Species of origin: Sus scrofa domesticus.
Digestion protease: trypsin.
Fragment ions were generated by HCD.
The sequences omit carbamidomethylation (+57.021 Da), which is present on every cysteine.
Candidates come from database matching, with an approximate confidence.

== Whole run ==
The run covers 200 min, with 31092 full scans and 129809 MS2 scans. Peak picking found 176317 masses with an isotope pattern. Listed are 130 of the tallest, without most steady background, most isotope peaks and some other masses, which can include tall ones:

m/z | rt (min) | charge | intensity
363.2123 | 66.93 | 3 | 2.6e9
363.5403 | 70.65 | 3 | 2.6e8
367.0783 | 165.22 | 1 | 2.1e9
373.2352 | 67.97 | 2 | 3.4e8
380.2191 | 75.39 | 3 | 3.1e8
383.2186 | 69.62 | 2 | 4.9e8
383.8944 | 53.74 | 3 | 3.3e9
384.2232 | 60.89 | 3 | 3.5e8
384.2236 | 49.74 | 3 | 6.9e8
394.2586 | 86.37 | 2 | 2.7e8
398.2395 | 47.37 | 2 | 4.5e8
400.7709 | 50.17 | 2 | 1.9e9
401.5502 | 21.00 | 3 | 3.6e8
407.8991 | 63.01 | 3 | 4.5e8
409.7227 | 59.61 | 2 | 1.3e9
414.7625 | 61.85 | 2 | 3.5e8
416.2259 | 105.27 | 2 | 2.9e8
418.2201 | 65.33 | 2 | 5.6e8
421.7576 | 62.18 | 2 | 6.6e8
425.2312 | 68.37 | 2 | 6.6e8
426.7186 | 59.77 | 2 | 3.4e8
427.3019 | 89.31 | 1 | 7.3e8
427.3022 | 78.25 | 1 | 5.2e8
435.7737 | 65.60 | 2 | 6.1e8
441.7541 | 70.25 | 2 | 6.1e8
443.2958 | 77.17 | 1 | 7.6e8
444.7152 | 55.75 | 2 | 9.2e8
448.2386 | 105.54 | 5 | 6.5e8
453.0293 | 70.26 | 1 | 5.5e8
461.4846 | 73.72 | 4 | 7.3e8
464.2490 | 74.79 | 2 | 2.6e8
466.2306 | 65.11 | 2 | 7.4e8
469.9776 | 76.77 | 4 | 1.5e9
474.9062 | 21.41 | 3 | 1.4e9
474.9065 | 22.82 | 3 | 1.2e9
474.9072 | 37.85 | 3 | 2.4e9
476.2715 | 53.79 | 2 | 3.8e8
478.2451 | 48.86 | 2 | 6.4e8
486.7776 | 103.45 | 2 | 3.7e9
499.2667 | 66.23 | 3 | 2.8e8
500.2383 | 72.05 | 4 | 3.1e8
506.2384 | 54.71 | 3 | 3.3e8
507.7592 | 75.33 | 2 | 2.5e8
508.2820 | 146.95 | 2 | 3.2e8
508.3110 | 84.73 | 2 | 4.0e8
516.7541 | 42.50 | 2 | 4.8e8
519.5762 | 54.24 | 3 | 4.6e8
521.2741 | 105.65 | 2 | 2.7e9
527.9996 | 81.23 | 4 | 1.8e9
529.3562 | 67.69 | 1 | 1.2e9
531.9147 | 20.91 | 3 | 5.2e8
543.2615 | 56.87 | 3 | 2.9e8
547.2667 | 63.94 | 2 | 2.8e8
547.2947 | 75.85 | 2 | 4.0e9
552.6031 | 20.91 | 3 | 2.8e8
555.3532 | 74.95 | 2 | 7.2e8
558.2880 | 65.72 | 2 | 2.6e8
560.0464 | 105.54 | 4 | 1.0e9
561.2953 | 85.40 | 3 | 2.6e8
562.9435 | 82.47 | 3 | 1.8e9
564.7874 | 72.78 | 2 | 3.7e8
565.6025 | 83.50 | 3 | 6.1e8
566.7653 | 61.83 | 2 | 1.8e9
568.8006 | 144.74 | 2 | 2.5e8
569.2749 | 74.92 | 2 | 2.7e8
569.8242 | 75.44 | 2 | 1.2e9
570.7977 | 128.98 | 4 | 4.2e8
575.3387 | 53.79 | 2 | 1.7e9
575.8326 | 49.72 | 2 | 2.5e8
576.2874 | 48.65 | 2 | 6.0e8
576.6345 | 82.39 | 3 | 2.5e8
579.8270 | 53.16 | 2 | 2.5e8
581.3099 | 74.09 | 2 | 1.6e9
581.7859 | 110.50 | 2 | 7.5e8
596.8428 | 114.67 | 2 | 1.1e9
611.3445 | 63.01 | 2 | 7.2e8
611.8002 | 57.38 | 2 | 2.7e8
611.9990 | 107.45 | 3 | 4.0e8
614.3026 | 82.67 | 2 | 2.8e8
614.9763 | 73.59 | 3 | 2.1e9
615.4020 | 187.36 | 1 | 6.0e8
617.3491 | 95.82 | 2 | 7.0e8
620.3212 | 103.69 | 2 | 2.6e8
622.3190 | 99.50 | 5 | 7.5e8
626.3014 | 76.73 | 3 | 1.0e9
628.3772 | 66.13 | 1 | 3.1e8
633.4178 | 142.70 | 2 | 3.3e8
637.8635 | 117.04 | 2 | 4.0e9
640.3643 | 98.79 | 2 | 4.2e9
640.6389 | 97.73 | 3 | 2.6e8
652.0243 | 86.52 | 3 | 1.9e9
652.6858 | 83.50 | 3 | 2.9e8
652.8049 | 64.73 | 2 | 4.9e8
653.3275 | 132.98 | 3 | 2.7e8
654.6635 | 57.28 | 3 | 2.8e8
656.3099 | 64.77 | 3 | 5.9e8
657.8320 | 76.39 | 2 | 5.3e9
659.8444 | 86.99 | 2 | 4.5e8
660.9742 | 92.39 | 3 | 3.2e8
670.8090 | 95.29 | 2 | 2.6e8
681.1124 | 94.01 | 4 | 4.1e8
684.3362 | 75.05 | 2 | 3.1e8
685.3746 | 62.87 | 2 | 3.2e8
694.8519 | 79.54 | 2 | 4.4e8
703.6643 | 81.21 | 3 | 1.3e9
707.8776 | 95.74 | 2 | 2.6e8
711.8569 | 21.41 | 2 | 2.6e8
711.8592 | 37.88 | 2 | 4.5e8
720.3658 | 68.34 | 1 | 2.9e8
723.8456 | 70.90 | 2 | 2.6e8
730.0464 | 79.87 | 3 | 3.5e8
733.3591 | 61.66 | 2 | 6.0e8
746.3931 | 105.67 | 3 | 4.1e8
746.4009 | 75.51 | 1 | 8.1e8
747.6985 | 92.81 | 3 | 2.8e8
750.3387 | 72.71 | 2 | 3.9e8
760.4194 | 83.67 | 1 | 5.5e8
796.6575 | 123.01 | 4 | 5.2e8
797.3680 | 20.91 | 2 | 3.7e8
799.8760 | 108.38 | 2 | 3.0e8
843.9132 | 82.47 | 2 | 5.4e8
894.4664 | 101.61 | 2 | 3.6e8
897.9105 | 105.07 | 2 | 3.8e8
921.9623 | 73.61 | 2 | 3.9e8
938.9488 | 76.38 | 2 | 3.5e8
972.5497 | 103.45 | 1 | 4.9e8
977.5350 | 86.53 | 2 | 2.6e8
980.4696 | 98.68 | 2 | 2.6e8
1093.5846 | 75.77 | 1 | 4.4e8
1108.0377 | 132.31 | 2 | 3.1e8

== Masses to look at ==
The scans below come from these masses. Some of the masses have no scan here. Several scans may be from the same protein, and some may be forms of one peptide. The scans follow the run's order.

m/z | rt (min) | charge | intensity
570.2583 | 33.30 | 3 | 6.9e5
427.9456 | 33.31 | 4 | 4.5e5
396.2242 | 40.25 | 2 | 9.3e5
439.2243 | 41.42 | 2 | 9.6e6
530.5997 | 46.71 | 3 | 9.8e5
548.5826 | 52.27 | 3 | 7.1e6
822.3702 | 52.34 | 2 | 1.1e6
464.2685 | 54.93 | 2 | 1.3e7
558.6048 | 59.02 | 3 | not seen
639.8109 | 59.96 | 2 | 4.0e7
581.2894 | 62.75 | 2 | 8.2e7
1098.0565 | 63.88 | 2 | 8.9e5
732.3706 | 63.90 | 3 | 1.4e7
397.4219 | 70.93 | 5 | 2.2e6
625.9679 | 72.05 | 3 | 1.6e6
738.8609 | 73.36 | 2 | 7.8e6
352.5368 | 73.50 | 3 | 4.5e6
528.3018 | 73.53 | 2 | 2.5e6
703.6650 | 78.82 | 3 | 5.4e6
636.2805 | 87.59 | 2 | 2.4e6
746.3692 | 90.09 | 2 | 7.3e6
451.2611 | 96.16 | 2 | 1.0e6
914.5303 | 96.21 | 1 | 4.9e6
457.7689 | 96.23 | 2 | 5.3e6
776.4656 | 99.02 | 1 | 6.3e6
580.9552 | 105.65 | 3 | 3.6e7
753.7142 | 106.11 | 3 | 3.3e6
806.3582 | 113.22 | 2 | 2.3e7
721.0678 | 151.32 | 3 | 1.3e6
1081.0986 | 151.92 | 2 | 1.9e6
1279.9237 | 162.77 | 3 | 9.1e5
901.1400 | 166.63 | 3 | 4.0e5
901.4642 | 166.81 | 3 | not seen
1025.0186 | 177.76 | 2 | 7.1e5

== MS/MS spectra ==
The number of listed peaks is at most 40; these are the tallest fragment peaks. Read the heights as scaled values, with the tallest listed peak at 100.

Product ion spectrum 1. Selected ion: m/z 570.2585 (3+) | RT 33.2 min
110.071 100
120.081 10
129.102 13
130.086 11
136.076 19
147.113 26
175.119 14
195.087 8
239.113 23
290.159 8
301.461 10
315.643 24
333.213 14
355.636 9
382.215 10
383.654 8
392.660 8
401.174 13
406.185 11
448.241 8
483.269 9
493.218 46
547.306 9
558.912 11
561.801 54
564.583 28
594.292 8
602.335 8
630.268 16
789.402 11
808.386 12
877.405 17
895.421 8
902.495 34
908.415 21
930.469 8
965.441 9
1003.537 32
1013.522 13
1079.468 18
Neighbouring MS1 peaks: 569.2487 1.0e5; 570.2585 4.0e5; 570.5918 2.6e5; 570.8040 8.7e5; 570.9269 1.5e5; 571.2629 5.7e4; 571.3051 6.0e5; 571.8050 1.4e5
Ions assigned:
y1: 175.12
y3: 406.19
y4: 493.22
y5: 630.27
y5^2+: 315.64
y7^2+: 401.17
b3: 382.22
b4: 483.27
b7: 908.42
b8: 965.44
y3-NH3^2+: 195.09
y7-NH3^2+: 392.66
prec-NH3^3+: 564.58
imm. H: 110.07
imm. F: 120.08
imm. Y: 136.08
Rank 1: RPQTFYDGNHSCAR
ID confidence: confident
Protein: S-methyl-5'-thioadenosine phosphorylase (MTAP, A0A8D1JYN7)

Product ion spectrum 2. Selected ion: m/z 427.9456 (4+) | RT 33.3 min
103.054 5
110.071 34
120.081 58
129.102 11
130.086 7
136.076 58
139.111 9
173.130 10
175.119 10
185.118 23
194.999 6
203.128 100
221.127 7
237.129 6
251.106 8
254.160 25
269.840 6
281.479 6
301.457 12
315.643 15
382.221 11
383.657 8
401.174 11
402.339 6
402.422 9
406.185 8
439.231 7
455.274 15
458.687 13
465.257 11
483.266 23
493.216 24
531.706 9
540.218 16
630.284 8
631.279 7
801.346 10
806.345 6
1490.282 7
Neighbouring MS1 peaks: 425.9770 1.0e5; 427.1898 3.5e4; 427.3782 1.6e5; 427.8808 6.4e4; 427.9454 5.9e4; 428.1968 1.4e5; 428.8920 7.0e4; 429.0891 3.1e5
The same neutral mass as scan 1, at another charge and at about the same time. The peaks in common include that scan's b3, b4, y1, y3, y4, y5^2+ and y7^2+.
Ions assigned:
y1: 175.12
y3: 406.19
y4: 493.22
y5^2+: 315.64
y7: 801.35
y7^2+: 401.17
y8^2+: 458.69
y9^2+: 540.22
b2: 254.16
b3: 382.22
b4: 483.27
y9-NH3^2+: 531.71
b4-H2O: 465.26
a4: 455.27
imm. H: 110.07
imm. F: 120.08
imm. Y: 136.08
Rank 1: RPQTFYDGNHSCAR
ID confidence: confident
Protein: S-methyl-5'-thioadenosine phosphorylase (MTAP, A0A8D1JYN7)

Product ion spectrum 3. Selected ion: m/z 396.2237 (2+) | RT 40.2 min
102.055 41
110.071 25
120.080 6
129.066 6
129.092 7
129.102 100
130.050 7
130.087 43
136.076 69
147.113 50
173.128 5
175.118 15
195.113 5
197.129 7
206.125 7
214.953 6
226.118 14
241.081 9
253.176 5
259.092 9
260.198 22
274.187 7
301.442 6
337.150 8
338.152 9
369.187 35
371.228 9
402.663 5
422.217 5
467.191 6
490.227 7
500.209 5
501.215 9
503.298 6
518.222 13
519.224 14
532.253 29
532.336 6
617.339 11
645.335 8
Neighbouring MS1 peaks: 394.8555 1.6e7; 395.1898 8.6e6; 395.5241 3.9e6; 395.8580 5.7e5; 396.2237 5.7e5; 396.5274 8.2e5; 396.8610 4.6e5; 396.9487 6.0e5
Ions assigned: nothing assigned
Rank 1: no peptide assigned

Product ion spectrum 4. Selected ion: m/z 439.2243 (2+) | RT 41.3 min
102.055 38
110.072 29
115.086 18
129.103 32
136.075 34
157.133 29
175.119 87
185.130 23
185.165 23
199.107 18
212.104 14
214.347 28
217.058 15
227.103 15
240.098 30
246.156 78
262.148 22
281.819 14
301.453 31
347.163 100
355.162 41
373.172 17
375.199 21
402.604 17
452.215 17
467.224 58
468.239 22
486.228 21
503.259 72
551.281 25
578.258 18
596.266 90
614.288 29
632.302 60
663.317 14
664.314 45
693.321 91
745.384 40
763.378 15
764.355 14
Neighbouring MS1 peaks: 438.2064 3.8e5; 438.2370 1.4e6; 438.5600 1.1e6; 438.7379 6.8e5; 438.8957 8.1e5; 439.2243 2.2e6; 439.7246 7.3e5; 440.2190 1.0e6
Ions assigned:
y1: 175.12
y3: 467.22
y4: 596.27
y5: 693.32
y5^2+: 347.16
y6: 764.36
b2: 185.13
y4-H2O: 578.26
a2: 157.13
imm. E: 102.06
imm. Y: 136.08
Rank 1: LAPEYER
ID confidence: probable
Protein: Protein disulfide-isomerase (A0A8D0U721)

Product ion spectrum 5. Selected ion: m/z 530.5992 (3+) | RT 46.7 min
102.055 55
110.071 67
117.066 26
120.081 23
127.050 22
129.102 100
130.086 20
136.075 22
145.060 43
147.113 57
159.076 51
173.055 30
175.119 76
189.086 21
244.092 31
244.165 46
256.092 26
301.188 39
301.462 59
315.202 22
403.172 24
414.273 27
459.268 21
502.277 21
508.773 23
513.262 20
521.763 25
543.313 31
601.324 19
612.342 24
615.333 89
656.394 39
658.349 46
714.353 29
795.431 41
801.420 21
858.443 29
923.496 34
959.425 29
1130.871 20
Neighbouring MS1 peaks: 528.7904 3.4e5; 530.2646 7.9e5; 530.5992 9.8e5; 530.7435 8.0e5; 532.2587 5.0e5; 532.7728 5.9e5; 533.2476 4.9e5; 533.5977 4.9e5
Ions assigned:
y1: 147.11
y2: 244.17
y3: 301.19
y4: 414.27
y5: 543.31
y6: 656.39
y11^2+: 601.32
y12^2+: 658.35
b2: 145.06
y1-H2O: 129.10
y1-NH3: 130.09
y13-NH3^2+: 714.35
b2-H2O: 127.05
b3-H2O: 256.09
a2: 117.07
imm. E: 102.06
Rank 1: GSENSSENKLELGPK at M+1
ID confidence: confident
Protein: HP domain-containing protein (A0A8D1QBQ8)

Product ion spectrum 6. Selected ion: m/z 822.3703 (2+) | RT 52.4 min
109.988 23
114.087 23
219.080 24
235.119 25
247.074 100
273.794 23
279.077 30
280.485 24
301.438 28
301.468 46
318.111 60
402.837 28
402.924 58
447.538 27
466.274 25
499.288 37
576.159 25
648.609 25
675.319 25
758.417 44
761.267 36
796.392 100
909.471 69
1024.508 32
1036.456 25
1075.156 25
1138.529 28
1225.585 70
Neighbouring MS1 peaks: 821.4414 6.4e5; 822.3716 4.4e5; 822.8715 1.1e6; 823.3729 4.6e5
Ions assigned:
y3: 466.27
y6: 796.39
y7: 909.47
y8: 1024.51
y9: 1138.53
y10: 1225.59
b2: 247.07
b3: 318.11
a2: 219.08
Rank 1: MDATSNDITNDRYK
ID confidence: confident
Protein: Protein disulfide-isomerase (A0A8D0U721)

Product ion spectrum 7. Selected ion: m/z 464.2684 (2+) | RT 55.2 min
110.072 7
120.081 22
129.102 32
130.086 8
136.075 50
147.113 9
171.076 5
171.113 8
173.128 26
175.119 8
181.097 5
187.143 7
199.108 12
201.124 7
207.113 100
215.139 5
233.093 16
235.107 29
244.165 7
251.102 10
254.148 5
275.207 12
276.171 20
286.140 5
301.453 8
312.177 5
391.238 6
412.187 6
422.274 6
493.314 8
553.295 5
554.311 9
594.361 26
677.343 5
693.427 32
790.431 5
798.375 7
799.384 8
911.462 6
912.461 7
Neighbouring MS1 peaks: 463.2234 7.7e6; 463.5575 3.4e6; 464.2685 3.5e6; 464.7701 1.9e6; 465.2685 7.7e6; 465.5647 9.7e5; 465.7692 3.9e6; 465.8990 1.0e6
Ions assigned:
y1: 147.11
y2: 275.21
y3: 422.27
y4: 493.31
y5: 594.36
y6: 693.43
b2: 235.11
y1-H2O: 129.10
y1-NH3: 130.09
a2: 207.11
internal-VT-CO: 173.13
internal-VT: 201.12
internal-FK: 276.17
imm. F: 120.08
Rank 1: SFVTAFKK
ID confidence: confident
Protein: Protein disulfide-isomerase (A0A8D0U721)

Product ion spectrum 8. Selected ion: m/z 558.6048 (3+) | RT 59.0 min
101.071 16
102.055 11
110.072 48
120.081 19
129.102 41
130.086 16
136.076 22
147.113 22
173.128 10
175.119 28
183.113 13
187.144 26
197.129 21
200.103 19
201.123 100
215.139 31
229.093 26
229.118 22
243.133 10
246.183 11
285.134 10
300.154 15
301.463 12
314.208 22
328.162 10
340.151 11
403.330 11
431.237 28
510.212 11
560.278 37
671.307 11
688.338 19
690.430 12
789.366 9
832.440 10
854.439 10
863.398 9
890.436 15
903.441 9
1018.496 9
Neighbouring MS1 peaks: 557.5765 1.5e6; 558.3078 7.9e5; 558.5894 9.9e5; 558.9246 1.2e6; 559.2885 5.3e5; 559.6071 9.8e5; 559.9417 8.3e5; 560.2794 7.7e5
Ions assigned: nothing assigned
Rank 1: unknown

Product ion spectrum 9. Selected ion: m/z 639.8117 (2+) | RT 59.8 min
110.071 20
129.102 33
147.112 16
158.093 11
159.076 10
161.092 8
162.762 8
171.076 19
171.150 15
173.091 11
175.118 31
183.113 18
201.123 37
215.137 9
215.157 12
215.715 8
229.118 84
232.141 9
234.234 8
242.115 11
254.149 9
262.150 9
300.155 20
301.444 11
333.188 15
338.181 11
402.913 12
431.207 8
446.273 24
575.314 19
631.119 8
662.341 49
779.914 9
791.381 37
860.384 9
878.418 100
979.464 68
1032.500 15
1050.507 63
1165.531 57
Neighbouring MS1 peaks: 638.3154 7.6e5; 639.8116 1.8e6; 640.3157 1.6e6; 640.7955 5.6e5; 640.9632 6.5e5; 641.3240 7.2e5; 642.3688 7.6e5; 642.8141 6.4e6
Ions assigned:
y1: 175.12
y2: 262.15
y3: 333.19
y4: 446.27
y5: 575.31
y6: 662.34
y7: 791.38
y8: 878.42
y9: 979.46
y10: 1050.51
y11: 1165.53
b2: 229.12
b3: 300.16
y1-NH3: 158.09
y8-NH3^2+: 431.21
y10-H2O: 1032.50
a2: 201.12
internal-AS: 159.08
internal-AT: 173.09
Rank 1: IDATSESELASR
ID confidence: confident
Protein: Protein disulfide-isomerase (A0A8D0U721)

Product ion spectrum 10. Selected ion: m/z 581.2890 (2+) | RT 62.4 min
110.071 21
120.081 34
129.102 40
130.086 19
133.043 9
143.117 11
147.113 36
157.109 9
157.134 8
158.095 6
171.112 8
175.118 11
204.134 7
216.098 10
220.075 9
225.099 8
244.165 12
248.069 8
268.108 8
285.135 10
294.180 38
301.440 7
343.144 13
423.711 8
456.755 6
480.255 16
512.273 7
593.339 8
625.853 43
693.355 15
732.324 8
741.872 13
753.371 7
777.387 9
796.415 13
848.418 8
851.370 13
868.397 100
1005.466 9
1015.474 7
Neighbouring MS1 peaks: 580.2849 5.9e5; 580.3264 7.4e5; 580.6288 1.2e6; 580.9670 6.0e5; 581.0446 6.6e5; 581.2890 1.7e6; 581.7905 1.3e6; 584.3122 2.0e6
Ions assigned:
y1: 147.11
y2: 294.18
y8: 1005.47
b4: 480.26
b5: 593.34
b6: 753.37
b7: 868.40
b8: 1015.47
y1-H2O: 129.10
y1-NH3: 130.09
b7-NH3: 851.37
imm. F: 120.08
imm. C(cam): 133.04
Rank 1: RPPELCDFK
ID confidence: confident
Protein: Prophenin-2 (P51525) (or a close relative)

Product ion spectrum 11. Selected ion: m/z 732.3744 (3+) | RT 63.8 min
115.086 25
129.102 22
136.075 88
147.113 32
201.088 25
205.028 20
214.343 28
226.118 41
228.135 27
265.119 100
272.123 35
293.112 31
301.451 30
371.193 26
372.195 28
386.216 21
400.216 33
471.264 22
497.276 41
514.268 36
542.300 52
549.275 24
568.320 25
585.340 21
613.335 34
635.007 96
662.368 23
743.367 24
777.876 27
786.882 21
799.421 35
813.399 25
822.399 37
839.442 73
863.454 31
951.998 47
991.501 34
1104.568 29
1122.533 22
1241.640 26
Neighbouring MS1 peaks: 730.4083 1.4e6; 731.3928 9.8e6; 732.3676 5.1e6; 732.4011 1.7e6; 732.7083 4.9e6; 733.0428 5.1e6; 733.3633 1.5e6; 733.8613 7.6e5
Ions assigned:
y1: 147.11
y9: 863.45
y10: 991.50
y11: 1104.57
y12: 1241.64
y16^2+: 839.44
y18^2+: 952.00
b2: 293.11
y1-H2O: 129.10
a2: 265.12
internal-PQSHV: 549.28
imm. Y: 136.08
Rank 1: YEPQSHVLHIQGSTEASAIK
ID confidence: probable
Protein: Protein disulfide-isomerase (A0A8D0U721)

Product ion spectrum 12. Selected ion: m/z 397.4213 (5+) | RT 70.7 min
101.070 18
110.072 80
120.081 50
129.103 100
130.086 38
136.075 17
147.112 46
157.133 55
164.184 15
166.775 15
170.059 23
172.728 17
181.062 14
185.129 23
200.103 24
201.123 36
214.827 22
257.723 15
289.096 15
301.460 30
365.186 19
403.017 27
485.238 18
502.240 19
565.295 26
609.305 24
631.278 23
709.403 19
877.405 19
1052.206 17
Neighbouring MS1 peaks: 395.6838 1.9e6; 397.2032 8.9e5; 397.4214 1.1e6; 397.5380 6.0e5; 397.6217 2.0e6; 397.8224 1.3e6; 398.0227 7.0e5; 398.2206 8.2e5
Ions assigned: nothing assigned
Rank 1: no confident match

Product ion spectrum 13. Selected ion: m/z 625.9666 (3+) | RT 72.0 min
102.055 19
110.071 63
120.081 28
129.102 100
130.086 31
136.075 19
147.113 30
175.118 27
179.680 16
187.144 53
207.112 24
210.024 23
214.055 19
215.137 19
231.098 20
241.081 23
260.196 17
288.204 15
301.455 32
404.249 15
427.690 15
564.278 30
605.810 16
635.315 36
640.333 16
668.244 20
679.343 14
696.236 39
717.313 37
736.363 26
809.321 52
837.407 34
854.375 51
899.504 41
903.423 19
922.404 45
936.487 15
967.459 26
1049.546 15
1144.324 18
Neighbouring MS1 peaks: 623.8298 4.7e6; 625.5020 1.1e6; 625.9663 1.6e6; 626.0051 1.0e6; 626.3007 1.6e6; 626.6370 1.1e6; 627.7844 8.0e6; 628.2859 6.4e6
Ions assigned:
y1: 147.11
y2: 260.20
y4: 404.25
y5: 564.28
y6: 635.32
y7: 736.36
y8: 837.41
y9: 936.49
y1-H2O: 129.10
y1-NH3: 130.09
b2-H2O: 241.08
b6-H2O: 696.24
b7-H2O: 809.32
b8-H2O: 922.40
a1: 102.06
a2: 231.10
imm. H: 110.07
Rank 1: EEGCTHIIVTTACGSLK
ID confidence: confident
Protein: S-methyl-5'-thioadenosine phosphorylase (MTAP, A0A8D1JYN7)

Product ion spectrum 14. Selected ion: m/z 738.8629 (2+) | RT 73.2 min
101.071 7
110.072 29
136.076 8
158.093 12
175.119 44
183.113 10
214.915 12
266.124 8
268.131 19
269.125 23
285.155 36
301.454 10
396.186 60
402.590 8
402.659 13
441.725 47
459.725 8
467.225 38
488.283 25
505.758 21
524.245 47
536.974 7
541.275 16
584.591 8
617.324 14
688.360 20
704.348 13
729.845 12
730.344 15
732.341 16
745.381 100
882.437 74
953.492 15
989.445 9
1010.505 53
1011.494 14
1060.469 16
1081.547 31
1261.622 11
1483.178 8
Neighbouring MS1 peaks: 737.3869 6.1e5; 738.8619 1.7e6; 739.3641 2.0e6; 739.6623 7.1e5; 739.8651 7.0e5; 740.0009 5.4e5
Ions assigned: nothing assigned
Rank 1: unassigned

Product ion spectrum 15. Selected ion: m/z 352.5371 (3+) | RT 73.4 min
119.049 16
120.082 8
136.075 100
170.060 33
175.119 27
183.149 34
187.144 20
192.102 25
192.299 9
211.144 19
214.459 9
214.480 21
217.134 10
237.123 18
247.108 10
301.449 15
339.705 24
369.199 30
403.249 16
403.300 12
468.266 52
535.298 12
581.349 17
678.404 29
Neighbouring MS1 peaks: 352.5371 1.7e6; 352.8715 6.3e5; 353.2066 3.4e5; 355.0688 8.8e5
Ions assigned:
y1: 175.12
y3: 369.20
y4: 468.27
y5: 581.35
y6: 678.40
y6^2+: 339.71
b2-H2O: 247.11
a2: 237.12
internal-LP-CO: 183.15
internal-LP: 211.14
imm. Y: 136.08
Rank 1: YTLPLVGHR
ID confidence: confident
Protein: Protein disulfide-isomerase (A0A8D0U721)

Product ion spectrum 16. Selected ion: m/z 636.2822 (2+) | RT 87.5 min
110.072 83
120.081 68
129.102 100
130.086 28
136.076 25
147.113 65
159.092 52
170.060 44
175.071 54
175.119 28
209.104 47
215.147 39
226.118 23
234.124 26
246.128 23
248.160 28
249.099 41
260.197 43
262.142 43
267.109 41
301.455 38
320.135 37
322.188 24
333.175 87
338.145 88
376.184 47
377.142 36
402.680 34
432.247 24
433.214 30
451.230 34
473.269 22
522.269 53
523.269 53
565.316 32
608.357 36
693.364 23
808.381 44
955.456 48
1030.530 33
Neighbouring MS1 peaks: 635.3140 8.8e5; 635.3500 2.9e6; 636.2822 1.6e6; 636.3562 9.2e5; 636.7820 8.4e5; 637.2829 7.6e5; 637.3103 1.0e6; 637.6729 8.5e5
Ions assigned:
y1: 147.11
y2: 262.14
y3: 333.18
y4: 432.25
y6: 693.36
y7: 808.38
y8: 955.46
y1-H2O: 129.10
y1-NH3: 130.09
a2: 175.07
imm. F: 120.08
Rank 1: DSNFDNFVADK
ID confidence: confident
Protein: Protein disulfide-isomerase (A0A8D0U721)

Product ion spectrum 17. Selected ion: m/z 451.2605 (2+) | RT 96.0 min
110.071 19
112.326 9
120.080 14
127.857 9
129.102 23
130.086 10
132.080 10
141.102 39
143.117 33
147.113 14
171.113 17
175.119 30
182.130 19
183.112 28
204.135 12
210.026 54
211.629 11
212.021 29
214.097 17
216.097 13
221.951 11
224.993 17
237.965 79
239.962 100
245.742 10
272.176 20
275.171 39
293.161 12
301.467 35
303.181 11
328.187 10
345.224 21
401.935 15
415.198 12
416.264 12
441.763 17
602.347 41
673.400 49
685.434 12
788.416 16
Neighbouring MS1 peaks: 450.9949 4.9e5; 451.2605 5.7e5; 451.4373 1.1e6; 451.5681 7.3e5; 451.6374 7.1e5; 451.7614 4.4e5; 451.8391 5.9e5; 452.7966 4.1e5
Ions assigned:
y1: 147.11
y2: 204.14
y3: 275.17
y6: 602.35
y7: 788.42
b3: 415.20
y1-H2O: 129.10
y1-NH3: 130.09
y6-NH3^2+: 293.16
a2: 272.18
Rank 1: LWDLVAGK
ID confidence: confident
Protein: Pleiotropic regulator 1 (A0A8D0P099)

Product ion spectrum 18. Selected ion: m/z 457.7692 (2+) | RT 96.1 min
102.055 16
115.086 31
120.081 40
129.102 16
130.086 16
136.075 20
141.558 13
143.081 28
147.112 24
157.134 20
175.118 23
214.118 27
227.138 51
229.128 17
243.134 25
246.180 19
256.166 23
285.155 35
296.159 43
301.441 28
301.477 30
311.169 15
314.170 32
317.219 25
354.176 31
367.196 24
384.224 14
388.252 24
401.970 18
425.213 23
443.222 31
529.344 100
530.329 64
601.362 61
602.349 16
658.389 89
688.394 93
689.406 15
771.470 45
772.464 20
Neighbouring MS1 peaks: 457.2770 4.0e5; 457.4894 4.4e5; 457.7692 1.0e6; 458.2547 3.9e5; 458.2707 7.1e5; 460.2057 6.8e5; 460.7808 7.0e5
Ions assigned:
y1: 147.11
y2: 246.18
y3: 317.22
y4: 388.25
y6: 530.33
y7: 601.36
y8: 688.39
b2: 227.14
b3: 314.17
y1-H2O: 129.10
y1-NH3: 130.09
b3-H2O: 296.16
b4-H2O: 367.20
internal-AAA: 214.12
internal-AAAA: 285.16
Rank 1: [Acetyl]-ALSAAAAAVK
ID confidence: confident
Protein: S-methyl-5'-thioadenosine phosphorylase (MTAP, A0A8D1JYN7)

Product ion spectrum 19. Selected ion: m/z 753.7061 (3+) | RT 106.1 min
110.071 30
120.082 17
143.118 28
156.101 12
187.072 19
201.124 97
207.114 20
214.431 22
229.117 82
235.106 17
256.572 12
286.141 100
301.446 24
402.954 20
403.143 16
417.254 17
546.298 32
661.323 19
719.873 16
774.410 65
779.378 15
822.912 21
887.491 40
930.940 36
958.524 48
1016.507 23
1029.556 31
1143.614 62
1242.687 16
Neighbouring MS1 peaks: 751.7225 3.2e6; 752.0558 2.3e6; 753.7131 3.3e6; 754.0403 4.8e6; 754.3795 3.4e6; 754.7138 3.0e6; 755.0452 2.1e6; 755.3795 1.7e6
Ions assigned:
y4: 417.25
y5: 546.30
y6: 661.32
y7: 774.41
y8: 887.49
y9: 958.52
y10: 1029.56
y11: 1143.61
y12: 1242.69
y16^2+: 822.91
y18^2+: 930.94
b2: 229.12
b3: 286.14
a2: 201.12
internal-GE: 187.07
internal-ESGE: 403.14
Rank 1: DLGLSESGEEVNAAILDEGGRK
ID confidence: confident
Protein: Protein disulfide-isomerase (A0A8D0U721)

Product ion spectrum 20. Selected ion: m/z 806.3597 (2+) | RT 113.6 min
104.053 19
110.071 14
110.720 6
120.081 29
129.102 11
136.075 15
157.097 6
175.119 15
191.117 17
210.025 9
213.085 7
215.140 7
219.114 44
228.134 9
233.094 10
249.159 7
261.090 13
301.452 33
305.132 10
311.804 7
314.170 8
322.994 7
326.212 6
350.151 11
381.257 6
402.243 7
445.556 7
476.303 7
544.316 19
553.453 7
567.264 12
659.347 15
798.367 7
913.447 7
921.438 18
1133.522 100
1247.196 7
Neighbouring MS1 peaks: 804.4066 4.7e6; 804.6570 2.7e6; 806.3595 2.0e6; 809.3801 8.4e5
Ions assigned:
y1: 175.12
y5: 544.32
y6: 659.35
y8: 921.44
y10: 1133.52
y10^2+: 567.26
b2: 219.11
b3: 350.15
a2: 191.12
internal-PD: 213.09
internal-ME-CO: 233.09
internal-ME: 261.09
imm. M: 104.05
imm. F: 120.08
Rank 1: FAMEPDDFDANALR
ID confidence: confident
Protein: Protein disulfide-isomerase (A0A8D0U721)

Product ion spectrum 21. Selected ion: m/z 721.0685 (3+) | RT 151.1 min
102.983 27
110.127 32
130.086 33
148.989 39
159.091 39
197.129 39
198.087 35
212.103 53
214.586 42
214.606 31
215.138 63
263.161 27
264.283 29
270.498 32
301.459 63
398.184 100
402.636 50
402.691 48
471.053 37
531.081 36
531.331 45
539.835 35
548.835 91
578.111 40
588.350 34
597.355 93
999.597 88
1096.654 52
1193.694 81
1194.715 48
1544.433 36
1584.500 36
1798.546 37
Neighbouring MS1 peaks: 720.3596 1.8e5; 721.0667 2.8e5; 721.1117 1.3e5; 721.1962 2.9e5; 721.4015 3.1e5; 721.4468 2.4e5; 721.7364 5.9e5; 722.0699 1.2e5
Ions assigned:
y9: 999.60
y10: 1096.65
y10^2+: 548.84
y11: 1193.69
y11^2+: 597.36
y1-NH3: 130.09
y10-H2O^2+: 539.84
y11-H2O^2+: 588.35
a2: 215.14
imm. W: 159.09
Rank 1: EISQPNWIPPPEVTLVLTK
ID confidence: possible
Protein: Protein disulfide-isomerase (A0A8D0U721), if the peptide is right

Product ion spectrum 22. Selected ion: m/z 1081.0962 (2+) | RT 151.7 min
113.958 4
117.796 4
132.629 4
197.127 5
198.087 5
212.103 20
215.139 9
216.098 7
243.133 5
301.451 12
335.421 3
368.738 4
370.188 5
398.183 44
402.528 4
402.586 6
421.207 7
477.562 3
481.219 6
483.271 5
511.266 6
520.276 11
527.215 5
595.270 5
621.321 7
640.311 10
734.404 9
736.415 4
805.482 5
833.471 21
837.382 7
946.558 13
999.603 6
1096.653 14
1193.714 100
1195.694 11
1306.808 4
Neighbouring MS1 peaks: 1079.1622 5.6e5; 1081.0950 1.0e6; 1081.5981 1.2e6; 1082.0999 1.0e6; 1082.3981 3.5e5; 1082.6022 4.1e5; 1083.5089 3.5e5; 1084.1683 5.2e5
Ions assigned:
y9: 999.60
y10: 1096.65
y11: 1193.71
y12: 1306.81
b2: 243.13
b7-H2O: 837.38
a2: 215.14
internal-PNW: 398.18
internal-PPPE: 421.21
internal-PNWI: 511.27
internal-PPPEV: 520.28
internal-PPPEVT: 621.32
Rank 1: EISQPNWIPPPEVTLVLTK
ID confidence: probable
Protein: Protein disulfide-isomerase (A0A8D0U721)

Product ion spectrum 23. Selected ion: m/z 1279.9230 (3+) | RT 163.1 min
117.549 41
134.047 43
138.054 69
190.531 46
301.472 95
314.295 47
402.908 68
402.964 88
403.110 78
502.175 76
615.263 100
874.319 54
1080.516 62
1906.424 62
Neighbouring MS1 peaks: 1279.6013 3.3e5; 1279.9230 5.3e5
Ions assigned:
y18^2+: 1080.52
b4: 403.11
b5: 502.18
b6: 615.26
Rank 1: DGDDVIIIGVFNSESDPAYQQYQDAANSLREDYK at M+2
ID confidence: possible
Not ruled out: DGDDVIIIGVFN[Deamidated]SESDPAYQQYQDAANSLREDYK at M+1, unlikely
Protein: Protein disulfide-isomerase (A0A8D0U721), if the peptide is right

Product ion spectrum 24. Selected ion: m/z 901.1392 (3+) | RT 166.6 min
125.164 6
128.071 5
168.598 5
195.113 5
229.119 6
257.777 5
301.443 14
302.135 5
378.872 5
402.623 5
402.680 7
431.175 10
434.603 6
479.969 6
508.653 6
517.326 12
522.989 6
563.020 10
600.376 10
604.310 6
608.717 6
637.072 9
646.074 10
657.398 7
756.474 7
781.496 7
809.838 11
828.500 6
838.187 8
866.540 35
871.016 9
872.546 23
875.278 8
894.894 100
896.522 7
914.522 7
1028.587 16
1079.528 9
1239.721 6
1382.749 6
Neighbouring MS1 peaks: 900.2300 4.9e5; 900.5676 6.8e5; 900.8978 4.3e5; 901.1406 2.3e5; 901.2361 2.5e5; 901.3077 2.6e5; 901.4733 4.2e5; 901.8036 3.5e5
Ions assigned:
y7: 756.47
y10: 1028.59
b5: 604.31
Rank 1: VYVNQVCEDVLSGPLNSAVQLAGLR
ID confidence: possible
Protein: Armadillo repeat containing 10 (ARMC10, A0A4X1VD05), if the peptide is right

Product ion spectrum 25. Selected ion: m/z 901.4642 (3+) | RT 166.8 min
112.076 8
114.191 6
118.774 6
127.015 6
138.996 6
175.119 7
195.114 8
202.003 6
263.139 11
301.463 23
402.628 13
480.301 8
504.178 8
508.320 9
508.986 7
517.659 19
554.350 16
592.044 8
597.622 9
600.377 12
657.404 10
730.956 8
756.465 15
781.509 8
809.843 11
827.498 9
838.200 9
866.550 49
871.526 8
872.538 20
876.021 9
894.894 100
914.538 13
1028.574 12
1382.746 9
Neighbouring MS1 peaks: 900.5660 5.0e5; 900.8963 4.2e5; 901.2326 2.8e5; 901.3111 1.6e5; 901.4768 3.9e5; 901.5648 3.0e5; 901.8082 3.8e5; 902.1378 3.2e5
Ions assigned:
y1: 175.12
y6: 657.40
y7: 756.47
y8: 827.50
y9: 914.54
y10: 1028.57
b2: 263.14
Rank 1: VYVN[Deamidated]QVCEDVLSGPLNSAVQLAGLR
ID confidence: likely
Not ruled out: VYVNQ[Deamidated]VCEDVLSGPLNSAVQLAGLR, unlikely; VYVNQVCEDVLSGPLNSAVQLAGLR at M+1, unlikely
Protein: Armadillo repeat containing 10 (ARMC10, A0A4X1VD05)

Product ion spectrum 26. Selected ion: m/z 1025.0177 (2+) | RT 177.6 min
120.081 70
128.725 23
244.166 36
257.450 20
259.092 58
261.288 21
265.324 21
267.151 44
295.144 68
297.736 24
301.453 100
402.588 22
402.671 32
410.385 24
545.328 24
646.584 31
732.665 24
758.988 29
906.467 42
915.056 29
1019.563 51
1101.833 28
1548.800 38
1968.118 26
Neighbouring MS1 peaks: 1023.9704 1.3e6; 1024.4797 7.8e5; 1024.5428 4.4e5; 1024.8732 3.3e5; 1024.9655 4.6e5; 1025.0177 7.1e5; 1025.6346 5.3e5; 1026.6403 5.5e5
Ions assigned:
y7: 906.47
y8: 1019.56
y13: 1548.80
b2: 259.09
imm. F: 120.08
Rank 1: EEIQPGDFIIIDQFIDR at M+1
ID confidence: likely
Protein: S-methyl-5'-thioadenosine phosphorylase (MTAP, A0A8D1JYN7), if the peptide is right

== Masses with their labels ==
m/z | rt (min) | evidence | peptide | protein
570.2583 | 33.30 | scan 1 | RPQTFYDGNHSCAR | MTAP
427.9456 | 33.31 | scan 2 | RPQTFYDGNHSCAR | MTAP
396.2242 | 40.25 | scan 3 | unlabelled | -
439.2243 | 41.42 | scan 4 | LAPEYER | Protein disulfide-isomerase (A0A8D0U721)
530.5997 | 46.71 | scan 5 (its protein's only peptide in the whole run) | GSENSSENKLELGPK at M+1 | HP domain-containing protein (A0A8D1QBQ8) (rests on one peptide)
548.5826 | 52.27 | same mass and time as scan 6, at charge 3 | MDATSNDITNDRYK | Protein disulfide-isomerase (A0A8D0U721)
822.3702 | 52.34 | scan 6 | MDATSNDITNDRYK | Protein disulfide-isomerase (A0A8D0U721)
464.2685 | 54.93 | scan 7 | SFVTAFKK | Protein disulfide-isomerase (A0A8D0U721)
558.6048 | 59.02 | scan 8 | unlabelled | -
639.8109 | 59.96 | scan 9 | IDATSESELASR | Protein disulfide-isomerase (A0A8D0U721)
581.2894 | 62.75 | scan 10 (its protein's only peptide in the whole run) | RPPELCDFK | Prophenin-2 (P51525) (or a close relative) (rests on one peptide)
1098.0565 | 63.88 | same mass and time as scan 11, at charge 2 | YEPQSHVLHIQGSTEASAIK | Protein disulfide-isomerase (A0A8D0U721)
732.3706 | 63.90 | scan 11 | YEPQSHVLHIQGSTEASAIK | Protein disulfide-isomerase (A0A8D0U721)
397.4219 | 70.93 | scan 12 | unlabelled | -
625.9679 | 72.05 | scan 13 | EEGCTHIIVTTACGSLK | MTAP
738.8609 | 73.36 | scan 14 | unlabelled | -
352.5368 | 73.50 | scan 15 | YTLPLVGHR | Protein disulfide-isomerase (A0A8D0U721)
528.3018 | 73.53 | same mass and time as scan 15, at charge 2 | YTLPLVGHR | Protein disulfide-isomerase (A0A8D0U721)
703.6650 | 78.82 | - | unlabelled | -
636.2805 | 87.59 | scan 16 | DSNFDNFVADK | Protein disulfide-isomerase (A0A8D0U721)
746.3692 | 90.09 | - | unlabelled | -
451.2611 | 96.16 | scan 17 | LWDLVAGK | Pleiotropic regulator 1 (A0A8D0P099)
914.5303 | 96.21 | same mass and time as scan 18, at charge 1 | [Acetyl]-ALSAAAAAVK | MTAP
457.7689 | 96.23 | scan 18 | [Acetyl]-ALSAAAAAVK | MTAP
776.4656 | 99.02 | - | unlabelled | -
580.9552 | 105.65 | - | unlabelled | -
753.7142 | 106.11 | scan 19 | DLGLSESGEEVNAAILDEGGRK | Protein disulfide-isomerase (A0A8D0U721)
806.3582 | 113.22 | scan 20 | FAMEPDDFDANALR | Protein disulfide-isomerase (A0A8D0U721)
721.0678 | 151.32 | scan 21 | EISQPNWIPPPEVTLVLTK (uncertain) | Protein disulfide-isomerase (A0A8D0U721), if the peptide is right
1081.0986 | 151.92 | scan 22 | EISQPNWIPPPEVTLVLTK | Protein disulfide-isomerase (A0A8D0U721)
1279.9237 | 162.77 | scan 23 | DGDDVIIIGVFNSESDPAYQQYQDAANSLREDYK at M+2 (uncertain) | Protein disulfide-isomerase (A0A8D0U721), if the peptide is right
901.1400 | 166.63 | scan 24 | VYVNQVCEDVLSGPLNSAVQLAGLR (uncertain) | ARMC10, if the peptide is right
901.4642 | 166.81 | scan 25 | VYVN[Deamidated]QVCEDVLSGPLNSAVQLAGLR (uncertain) | ARMC10
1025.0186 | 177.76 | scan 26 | EEIQPGDFIIIDQFIDR at M+1 (uncertain) | MTAP, if the peptide is right

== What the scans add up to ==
- Scans 1, 2, 13 and 18: 3 peptides of S-methyl-5'-thioadenosine phosphorylase (MTAP, A0A8D1JYN7). These scans cover residues 83-92, 164-180 and 201-214 of its 364 residues. Scan 26 may belong here too.
- Scans 4, 6, 7, 9, 11, 15, 16, 19, 20 and 22: 10 peptides of Protein disulfide-isomerase (A0A8D0U721). These scans cover residues 115-125, 166-177, 212-230, 258-264, 413-432, 438-446, 510-553 and 629-642 of its 691 residues. Scans 21 and 23 may belong here too.